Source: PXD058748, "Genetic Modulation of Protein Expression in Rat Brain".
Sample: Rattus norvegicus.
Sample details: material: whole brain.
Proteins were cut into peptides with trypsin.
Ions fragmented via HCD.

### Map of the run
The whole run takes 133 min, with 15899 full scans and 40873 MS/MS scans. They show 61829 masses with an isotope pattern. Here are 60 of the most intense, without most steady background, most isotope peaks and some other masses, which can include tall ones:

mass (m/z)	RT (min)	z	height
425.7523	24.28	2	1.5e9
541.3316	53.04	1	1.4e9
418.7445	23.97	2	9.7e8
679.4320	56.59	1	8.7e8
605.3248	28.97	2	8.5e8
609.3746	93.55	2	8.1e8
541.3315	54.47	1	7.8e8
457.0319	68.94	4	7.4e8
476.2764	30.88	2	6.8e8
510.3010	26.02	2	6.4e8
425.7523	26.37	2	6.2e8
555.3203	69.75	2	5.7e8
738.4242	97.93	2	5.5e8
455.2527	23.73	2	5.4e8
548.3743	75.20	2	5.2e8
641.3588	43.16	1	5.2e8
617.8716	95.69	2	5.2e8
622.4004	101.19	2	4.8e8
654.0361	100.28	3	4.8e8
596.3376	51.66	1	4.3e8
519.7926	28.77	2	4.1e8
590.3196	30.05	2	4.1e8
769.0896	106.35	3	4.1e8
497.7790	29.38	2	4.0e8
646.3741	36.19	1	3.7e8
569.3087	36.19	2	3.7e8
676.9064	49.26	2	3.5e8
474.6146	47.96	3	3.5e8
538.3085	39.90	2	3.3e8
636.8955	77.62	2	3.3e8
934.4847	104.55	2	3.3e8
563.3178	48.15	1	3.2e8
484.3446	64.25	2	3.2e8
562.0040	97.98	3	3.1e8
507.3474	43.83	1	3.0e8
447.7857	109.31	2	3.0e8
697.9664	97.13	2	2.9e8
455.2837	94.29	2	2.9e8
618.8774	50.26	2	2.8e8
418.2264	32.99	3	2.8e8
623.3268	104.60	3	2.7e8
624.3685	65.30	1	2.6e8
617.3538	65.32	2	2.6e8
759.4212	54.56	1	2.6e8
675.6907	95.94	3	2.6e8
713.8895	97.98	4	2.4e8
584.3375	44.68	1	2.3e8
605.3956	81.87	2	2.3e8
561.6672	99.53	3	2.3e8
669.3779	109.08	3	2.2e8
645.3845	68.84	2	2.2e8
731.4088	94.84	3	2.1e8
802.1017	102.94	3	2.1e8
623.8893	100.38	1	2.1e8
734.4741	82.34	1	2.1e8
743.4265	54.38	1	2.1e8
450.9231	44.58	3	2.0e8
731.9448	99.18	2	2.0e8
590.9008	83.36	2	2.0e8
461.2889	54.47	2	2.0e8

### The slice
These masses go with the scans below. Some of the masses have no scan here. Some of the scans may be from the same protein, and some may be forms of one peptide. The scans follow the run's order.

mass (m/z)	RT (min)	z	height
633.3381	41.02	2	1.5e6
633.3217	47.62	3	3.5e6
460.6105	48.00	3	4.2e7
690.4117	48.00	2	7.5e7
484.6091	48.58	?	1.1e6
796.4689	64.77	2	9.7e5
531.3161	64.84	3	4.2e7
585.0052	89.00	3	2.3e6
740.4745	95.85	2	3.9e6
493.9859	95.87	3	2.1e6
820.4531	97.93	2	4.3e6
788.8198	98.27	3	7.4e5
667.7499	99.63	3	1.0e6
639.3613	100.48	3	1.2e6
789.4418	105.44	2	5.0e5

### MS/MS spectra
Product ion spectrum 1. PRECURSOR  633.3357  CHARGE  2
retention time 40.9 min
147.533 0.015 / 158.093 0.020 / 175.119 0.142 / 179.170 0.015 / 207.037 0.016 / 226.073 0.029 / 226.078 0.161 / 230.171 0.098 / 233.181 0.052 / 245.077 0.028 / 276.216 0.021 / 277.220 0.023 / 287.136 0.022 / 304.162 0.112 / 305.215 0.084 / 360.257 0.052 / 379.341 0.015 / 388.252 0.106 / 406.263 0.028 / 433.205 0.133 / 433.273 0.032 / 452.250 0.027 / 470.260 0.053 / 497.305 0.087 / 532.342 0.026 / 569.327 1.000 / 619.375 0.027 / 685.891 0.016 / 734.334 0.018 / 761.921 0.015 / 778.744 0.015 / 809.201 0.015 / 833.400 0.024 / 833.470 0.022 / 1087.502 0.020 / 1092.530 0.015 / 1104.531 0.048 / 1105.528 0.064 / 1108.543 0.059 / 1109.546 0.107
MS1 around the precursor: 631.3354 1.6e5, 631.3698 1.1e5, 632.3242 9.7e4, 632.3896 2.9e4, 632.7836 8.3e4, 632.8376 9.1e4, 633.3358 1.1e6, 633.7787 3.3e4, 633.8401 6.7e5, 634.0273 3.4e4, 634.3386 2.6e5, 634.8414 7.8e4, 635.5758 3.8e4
Candidate: (+304.21)-QVSVDEER
Reliability: 0.99
Competing matches: n/a
Protein: Junctophilin (Jph3, D3ZWH2)
Assignments: 158.09 -> y1-NH3; 175.12 -> y1; 287.14 -> y2-NH3; 304.16 -> y2; 305.22 -> cleaved tag; 433.21 -> y3; 433.27 -> b1; 532.34 -> b2; 619.38 -> b3; 734.33 -> y6; 833.40 -> y7; 833.47 -> b5

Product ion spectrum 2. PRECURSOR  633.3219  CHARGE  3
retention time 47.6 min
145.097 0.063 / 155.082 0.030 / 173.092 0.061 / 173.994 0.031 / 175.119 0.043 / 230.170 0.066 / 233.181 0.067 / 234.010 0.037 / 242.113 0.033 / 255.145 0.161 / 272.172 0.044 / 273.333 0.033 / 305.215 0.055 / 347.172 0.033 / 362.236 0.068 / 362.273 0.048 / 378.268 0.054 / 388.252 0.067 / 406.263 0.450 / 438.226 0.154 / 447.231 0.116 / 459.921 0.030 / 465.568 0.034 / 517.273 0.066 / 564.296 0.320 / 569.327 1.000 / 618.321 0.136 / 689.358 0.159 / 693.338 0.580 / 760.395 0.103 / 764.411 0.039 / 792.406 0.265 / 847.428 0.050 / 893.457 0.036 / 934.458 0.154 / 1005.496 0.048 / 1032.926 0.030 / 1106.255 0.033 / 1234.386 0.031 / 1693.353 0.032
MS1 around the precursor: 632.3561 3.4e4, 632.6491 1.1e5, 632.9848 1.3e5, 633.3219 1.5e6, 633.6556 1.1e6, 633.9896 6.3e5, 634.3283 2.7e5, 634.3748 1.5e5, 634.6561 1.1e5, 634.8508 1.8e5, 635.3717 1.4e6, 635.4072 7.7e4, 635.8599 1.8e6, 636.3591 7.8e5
Candidate: (+304.21)-GSDEVTASSAATGTSPR
Reliability: 0.99
Competing matches: n/a
Protein: Calpastatin (Cast, P27321)
Assignments: 145.10 -> internal-TA-CO; 155.08 -> internal-TA-H2O; 173.09 -> internal-TA; 175.12 -> y1; 255.15 -> y2-NH3; 272.17 -> y2; 305.22 -> cleaved tag; 362.24 -> b1; 517.27 -> y5; 564.30 -> b3; 618.32 -> y6; 689.36 -> y7; 693.34 -> b4; 760.40 -> y8; 764.41 -> a5; 792.41 -> b5; 847.43 -> y9; 893.46 -> b6; 934.46 -> y10; 1005.50 -> y11

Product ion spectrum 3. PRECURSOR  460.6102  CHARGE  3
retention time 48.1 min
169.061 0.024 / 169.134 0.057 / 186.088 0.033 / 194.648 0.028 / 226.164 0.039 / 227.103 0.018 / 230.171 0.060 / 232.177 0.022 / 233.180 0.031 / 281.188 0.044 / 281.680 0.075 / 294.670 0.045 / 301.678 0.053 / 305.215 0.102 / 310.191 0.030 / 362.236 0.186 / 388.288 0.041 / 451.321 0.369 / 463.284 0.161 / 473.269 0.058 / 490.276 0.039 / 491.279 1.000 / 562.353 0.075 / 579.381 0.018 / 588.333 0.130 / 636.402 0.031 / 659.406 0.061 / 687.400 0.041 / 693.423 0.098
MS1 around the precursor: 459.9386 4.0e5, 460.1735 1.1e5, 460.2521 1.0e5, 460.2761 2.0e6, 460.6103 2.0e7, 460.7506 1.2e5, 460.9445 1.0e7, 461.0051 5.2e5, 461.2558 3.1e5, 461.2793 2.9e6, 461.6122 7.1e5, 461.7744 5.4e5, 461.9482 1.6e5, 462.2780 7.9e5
Candidate: (+304.21)-GEPVGGQK(+304.21)
Reliability: 0.99
Competing matches: n/a
Protein: Microtubule-associated protein 1A (Map1a, P34926)
Assignments: 186.09 -> internal-GQ; 226.16 -> y1(2+); 227.10 -> internal-EP; 281.68 -> y2-NH3(2+); 305.22 -> cleaved tag; 310.19 -> y3-NH3(2+); 362.24 -> b1; 451.32 -> y1; 463.28 -> a2; 473.27 -> b2-H2O; 491.28 -> b2; 562.35 -> y2-NH3; 579.38 -> y2; 588.33 -> b3; 636.40 -> y3; 659.41 -> a4; 687.40 -> b4; 693.42 -> y4

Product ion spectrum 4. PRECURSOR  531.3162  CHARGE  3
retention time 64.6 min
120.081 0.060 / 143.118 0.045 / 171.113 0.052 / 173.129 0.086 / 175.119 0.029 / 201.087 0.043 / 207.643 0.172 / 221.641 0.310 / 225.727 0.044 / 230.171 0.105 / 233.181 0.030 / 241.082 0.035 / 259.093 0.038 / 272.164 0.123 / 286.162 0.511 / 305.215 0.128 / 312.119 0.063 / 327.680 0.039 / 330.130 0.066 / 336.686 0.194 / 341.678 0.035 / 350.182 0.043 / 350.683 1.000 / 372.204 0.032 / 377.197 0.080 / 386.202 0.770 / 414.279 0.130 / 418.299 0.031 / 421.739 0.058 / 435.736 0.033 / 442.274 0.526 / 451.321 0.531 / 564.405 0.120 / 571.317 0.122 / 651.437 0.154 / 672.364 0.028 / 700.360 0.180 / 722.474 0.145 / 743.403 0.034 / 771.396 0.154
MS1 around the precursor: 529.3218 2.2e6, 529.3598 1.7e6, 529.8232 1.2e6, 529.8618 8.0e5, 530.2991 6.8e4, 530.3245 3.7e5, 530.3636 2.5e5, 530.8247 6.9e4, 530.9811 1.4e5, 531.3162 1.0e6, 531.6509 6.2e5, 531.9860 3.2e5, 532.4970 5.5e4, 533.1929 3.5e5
Candidate: (+304.21)-HEEAVASLK(+304.21)
Reliability: 0.99
Competing matches: n/a
Protein: Disks large homolog 3 (Dlg3, Q62936)
Assignments: 143.12 -> internal-AV-CO; 171.11 -> internal-AV; 201.09 -> internal-EA; 221.64 -> b1(2+); 241.08 -> internal-EE-H2O; 259.09 -> internal-EE; 286.16 -> b2(2+); 305.22 -> cleaved tag; 312.12 -> internal-EEA-H2O; 330.13 -> internal-EEA; 341.68 -> b3-H2O(2+); 350.68 -> b3(2+); 377.20 -> b4-H2O(2+); 386.20 -> b4(2+); 414.28 -> a1; 435.74 -> b5(2+); 442.27 -> b1; 451.32 -> y1; 564.41 -> y2; 571.32 -> b2; 651.44 -> y3; 672.36 -> a3; 700.36 -> b3; 722.47 -> y4; 743.40 -> a4; 771.40 -> b4

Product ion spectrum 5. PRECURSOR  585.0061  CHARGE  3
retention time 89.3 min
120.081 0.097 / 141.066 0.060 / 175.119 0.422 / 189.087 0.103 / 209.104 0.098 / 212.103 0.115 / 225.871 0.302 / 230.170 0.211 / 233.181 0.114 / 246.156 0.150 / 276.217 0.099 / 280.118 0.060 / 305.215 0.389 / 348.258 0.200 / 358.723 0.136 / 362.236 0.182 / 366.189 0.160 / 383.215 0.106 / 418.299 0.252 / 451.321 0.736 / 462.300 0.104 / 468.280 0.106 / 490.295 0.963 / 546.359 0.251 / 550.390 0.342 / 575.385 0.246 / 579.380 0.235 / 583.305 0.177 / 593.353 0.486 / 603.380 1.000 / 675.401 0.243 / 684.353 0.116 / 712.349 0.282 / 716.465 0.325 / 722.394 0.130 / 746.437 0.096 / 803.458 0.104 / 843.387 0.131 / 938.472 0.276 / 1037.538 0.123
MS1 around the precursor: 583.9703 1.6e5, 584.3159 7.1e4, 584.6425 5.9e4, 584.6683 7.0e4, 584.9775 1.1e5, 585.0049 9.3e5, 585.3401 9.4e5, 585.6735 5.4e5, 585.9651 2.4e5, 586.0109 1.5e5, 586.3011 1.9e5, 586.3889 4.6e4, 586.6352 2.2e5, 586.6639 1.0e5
Candidate: (+304.21)-GQLLVSEEPLHAR
Reliability: 0.99
Competing matches: n/a
Protein: Chondroitin sulfate proteoglycan 4 (Cspg4, Q00657)
Assignments: 175.12 -> y1; 209.10 -> internal-HA; 246.16 -> y2; 305.22 -> cleaved tag; 362.24 -> b1; 366.19 -> y3-NH3; 383.22 -> y3; 462.30 -> a2; 490.30 -> b2; 575.39 -> a3; 593.35 -> y5; 603.38 -> b3; 716.47 -> b4; 722.39 -> y6; 938.47 -> y8; 1037.54 -> y9

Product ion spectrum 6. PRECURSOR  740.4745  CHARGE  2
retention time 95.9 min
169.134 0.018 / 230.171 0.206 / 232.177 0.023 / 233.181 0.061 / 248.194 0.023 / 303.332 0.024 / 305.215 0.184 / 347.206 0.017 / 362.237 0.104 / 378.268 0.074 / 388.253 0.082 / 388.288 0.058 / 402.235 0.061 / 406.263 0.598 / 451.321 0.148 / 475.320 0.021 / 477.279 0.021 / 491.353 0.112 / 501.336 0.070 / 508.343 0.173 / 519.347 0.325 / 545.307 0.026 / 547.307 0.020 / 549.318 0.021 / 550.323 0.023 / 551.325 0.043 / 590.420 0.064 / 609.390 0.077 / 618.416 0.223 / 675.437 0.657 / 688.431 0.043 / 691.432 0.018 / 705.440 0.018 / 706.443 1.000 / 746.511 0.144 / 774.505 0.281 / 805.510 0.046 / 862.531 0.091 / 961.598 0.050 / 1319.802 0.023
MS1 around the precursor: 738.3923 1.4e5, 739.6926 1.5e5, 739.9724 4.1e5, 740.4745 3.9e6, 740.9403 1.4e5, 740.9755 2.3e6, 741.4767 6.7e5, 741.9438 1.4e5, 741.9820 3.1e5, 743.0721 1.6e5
Candidate: (+304.21)-TIVGVPTGK(+304.21)
Reliability: 0.99
Competing matches: n/a
Protein: Zinc finger C2HC domain-containing protein 1A (Zc2hc1a, A0A8I6AU51)
Assignments: 305.22 -> cleaved tag; 378.27 -> a1; 406.26 -> b1; 451.32 -> y1; 491.35 -> a2; 501.34 -> b2-H2O; 508.34 -> y2; 519.35 -> b2; 590.42 -> a3; 609.39 -> y3; 618.42 -> b3; 675.44 -> b4; 688.43 -> y4-H2O; 706.44 -> y4; 746.51 -> a5; 774.51 -> b5; 805.51 -> y5; 862.53 -> y6; 961.60 -> y7

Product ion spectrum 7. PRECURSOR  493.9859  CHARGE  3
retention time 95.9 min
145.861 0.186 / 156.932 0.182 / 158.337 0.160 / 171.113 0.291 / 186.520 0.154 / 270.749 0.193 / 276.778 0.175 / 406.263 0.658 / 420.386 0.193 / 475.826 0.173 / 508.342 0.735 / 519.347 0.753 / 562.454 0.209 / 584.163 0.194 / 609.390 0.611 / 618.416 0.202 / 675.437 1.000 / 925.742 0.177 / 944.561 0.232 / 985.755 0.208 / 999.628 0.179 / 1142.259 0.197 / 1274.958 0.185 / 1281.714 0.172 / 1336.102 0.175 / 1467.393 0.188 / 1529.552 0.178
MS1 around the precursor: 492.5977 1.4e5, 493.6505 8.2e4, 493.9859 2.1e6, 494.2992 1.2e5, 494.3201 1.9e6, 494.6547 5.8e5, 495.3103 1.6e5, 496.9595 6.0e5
Same neutral mass as scan 6, in a different charge state and at about the same time. The peaks in common include that scan's b1, b2, b3, b4, y2 and y3.
Candidate: (+304.21)-TIVGVPTGK(+304.21)
Reliability: 0.98
Competing matches: n/a
Protein: Zinc finger C2HC domain-containing protein 1A (Zc2hc1a, A0A8I6AU51)
Assignments: 406.26 -> b1; 508.34 -> y2; 519.35 -> b2; 609.39 -> y3; 618.42 -> b3; 675.44 -> b4

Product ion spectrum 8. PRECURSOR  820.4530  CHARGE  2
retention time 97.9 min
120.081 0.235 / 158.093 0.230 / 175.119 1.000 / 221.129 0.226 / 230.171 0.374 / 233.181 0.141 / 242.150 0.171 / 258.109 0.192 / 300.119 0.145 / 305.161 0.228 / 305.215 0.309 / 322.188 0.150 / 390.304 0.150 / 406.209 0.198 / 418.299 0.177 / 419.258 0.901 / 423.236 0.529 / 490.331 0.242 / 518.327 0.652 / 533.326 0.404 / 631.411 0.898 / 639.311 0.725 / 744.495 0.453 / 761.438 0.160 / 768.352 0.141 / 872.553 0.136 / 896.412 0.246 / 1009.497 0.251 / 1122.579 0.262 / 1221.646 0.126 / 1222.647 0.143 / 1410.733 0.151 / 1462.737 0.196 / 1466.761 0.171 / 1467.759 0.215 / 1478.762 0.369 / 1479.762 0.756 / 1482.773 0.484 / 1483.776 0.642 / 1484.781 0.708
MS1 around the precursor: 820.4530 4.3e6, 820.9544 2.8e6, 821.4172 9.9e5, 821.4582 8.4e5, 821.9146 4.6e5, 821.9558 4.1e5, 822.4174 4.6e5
Candidate: (+304.21)-NVLIQESETFR
Reliability: 0.99
Competing matches: n/a
Protein: PTPRF interacting protein alpha 2 (Ppfia2, A0A8I6AM56)
Assignments: 120.08 -> Imm-F; 158.09 -> y1-NH3; 175.12 -> y1; 242.15 -> internal-IQ; 258.11 -> internal-QE; 305.16 -> y2-NH3; 305.22 -> cleaved tag; 322.19 -> y2; 406.21 -> y3-NH3; 419.26 -> b1; 423.24 -> y3; 490.33 -> a2; 518.33 -> b2; 631.41 -> b3; 639.31 -> y5; 744.50 -> b4; 768.35 -> y6; 872.55 -> b5; 896.41 -> y7; 1009.50 -> y8; 1122.58 -> y9; 1221.65 -> y10; 1222.65 -> y10 isotope

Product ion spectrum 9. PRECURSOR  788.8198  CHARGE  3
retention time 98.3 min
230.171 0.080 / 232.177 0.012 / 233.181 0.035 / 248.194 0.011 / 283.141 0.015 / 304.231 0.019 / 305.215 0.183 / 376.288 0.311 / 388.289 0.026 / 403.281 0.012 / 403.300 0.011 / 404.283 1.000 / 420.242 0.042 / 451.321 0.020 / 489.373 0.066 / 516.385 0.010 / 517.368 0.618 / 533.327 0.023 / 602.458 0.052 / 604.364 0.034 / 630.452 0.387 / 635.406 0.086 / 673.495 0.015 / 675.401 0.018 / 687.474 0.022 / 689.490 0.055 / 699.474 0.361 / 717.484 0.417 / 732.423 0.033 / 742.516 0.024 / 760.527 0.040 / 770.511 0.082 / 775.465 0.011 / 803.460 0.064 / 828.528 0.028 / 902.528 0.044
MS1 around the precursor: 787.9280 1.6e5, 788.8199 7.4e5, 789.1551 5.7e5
Candidate: (+304.21)-DLAAGAVPANLK(+304.21)PSK(+304.21)
Reliability: 0.90
Competing matches: n/a
Protein: Microtubule-associated protein 1A (Map1a, P34926)
Assignments: 305.22 -> cleaved tag; 420.24 -> b1; 451.32 -> y1; 533.33 -> b2; 604.36 -> b3; 635.41 -> y3; 675.40 -> b4; 732.42 -> b5; 775.47 -> a6; 803.46 -> b6; 902.53 -> b7

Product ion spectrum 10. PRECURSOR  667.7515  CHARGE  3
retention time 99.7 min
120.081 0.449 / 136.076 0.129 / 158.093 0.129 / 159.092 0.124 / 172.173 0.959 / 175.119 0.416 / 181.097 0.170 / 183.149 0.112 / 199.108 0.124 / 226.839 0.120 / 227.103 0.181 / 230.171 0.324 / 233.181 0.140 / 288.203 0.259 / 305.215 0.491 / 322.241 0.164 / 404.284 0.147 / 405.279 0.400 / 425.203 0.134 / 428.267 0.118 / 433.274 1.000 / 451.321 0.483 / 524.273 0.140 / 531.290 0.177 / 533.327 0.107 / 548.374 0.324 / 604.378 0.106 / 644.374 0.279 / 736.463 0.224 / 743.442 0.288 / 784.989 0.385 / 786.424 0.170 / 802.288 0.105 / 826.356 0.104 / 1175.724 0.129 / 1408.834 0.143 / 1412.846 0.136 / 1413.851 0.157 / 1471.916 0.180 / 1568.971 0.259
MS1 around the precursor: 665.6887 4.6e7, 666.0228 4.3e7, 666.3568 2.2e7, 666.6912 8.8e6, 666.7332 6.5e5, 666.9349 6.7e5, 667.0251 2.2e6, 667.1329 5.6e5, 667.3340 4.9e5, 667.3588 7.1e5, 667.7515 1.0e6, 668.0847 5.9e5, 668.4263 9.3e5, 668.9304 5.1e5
Candidate: (+304.21)-QPPETLLTLRPK(+304.21)
Reliability: 0.90
Competing matches: n/a
Protein: Up-regulator of cell proliferation (Urgcp, A0A8I6AE57)
Assignments: 305.22 -> cleaved tag; 405.28 -> a1; 425.20 -> internal-PPET; 433.27 -> b1; 451.32 -> y1; 548.37 -> y2; 736.46 -> y10(2+); 784.99 -> y11(2+); 1471.92 -> y10; 1568.97 -> y11

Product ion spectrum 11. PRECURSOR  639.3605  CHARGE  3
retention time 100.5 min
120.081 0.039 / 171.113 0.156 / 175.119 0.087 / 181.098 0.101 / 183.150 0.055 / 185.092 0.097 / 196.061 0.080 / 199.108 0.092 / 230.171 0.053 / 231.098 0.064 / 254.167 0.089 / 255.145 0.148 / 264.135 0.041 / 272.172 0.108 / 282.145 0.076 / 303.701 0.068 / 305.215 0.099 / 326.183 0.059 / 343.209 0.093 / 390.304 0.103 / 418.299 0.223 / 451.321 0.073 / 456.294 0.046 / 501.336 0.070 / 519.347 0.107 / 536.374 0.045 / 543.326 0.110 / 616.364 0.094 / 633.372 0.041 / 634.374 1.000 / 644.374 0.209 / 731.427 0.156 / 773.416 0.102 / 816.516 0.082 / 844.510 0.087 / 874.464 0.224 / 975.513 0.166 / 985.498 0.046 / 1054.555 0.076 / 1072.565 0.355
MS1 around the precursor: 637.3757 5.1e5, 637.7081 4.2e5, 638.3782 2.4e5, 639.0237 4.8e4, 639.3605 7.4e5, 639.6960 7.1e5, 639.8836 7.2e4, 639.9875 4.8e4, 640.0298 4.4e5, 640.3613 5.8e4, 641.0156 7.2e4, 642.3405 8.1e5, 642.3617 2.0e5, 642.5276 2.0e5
Candidate: (+304.21)-LTDPIPTTETSIAPR
Reliability: 0.99
Competing matches: n/a
Protein: AP2-associated protein kinase 1 (Aak1, A0A8I6A6D5)
Assignments: 171.11 -> internal-PT-CO; 175.12 -> y1; 181.10 -> internal-PT-H2O; 199.11 -> internal-PT; 231.10 -> internal-TE; 255.15 -> y2-NH3; 272.17 -> y2; 305.22 -> cleaved tag; 326.18 -> y3-NH3; 343.21 -> y3; 390.30 -> a1; 418.30 -> b1; 456.29 -> y4; 501.34 -> b2-H2O; 519.35 -> b2; 543.33 -> y5; 616.36 -> b3-H2O; 634.37 -> b3; 644.37 -> y6; 731.43 -> b4; 773.42 -> y7; 816.52 -> a5; 844.51 -> b5; 874.46 -> y8; 975.51 -> y9; 1054.56 -> y10-H2O; 1072.57 -> y10

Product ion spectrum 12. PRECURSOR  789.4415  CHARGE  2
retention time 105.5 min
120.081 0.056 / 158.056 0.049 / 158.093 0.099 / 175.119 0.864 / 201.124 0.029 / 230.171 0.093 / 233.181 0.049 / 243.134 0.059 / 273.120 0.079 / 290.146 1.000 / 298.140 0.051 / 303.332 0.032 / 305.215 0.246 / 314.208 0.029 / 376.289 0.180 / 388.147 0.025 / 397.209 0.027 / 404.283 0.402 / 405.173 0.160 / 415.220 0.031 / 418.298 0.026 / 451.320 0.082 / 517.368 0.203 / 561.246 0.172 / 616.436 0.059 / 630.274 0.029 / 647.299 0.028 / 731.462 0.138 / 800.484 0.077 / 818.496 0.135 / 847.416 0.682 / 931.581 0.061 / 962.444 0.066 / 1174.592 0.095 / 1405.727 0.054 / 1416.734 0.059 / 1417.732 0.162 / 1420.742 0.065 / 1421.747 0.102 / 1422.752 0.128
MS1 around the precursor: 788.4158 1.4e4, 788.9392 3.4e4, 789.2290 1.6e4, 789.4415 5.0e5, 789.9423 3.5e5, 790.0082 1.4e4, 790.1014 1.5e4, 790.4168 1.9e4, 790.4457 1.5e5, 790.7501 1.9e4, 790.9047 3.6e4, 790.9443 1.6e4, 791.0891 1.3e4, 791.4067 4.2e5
Candidate: (+304.21)-VLVDSLLEDDR
Reliability: 0.99
Competing matches: n/a
Protein: Nucleoporin 205 (Nup205, A0A8I5ZJ67)
Assignments: 158.09 -> y1-NH3; 175.12 -> y1; 201.12 -> internal-SL; 243.13 -> internal-LE; 273.12 -> y2-NH3; 290.15 -> y2; 305.22 -> cleaved tag; 314.21 -> internal-SLL; 376.29 -> a1; 388.15 -> y3-NH3; 404.28 -> b1; 405.17 -> y3; 415.22 -> internal-LVDS; 517.37 -> b2; 616.44 -> b3; 630.27 -> y5-NH3; 647.30 -> y5; 731.46 -> b4; 800.48 -> b5-H2O; 818.50 -> b5; 847.42 -> y7; 931.58 -> b6; 962.44 -> y8; 1174.59 -> y10

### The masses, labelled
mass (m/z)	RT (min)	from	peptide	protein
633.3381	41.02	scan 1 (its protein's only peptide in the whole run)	(+304.21)-QVSVDEER	Jph3 (rests on one peptide)
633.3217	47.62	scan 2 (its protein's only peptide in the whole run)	(+304.21)-GSDEVTASSAATGTSPR	Cast (rests on one peptide)
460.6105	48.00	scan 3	(+304.21)-GEPVGGQK(+304.21)	Map1a
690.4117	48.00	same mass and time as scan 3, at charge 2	(+304.21)-GEPVGGQK(+304.21)	Map1a
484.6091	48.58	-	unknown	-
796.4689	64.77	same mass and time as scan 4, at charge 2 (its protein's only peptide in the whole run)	(+304.21)-HEEAVASLK(+304.21)	Dlg3 (rests on one peptide)
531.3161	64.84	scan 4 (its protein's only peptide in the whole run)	(+304.21)-HEEAVASLK(+304.21)	Dlg3 (rests on one peptide)
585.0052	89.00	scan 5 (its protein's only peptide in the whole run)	(+304.21)-GQLLVSEEPLHAR	Cspg4 (rests on one peptide)
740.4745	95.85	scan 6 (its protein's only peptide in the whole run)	(+304.21)-TIVGVPTGK(+304.21)	Zc2hc1a (rests on one peptide)
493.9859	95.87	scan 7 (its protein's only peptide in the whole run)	(+304.21)-TIVGVPTGK(+304.21)	Zc2hc1a (rests on one peptide)
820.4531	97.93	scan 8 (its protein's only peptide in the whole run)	(+304.21)-NVLIQESETFR	Ppfia2 (rests on one peptide)
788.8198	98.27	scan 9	(+304.21)-DLAAGAVPANLK(+304.21)PSK(+304.21)	Map1a
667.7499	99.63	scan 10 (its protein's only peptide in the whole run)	(+304.21)-QPPETLLTLRPK(+304.21)	Urgcp (rests on one peptide)
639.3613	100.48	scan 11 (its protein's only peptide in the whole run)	(+304.21)-LTDPIPTTETSIAPR	Aak1 (rests on one peptide)
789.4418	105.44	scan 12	(+304.21)-VLVDSLLEDDR	Nup205

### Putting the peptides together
- Scans 3 and 9: 2 peptides of Microtubule-associated protein 1A (Map1a, P34926). These scans cover residues 298-312 and 1626-1633 of its 2774 residues.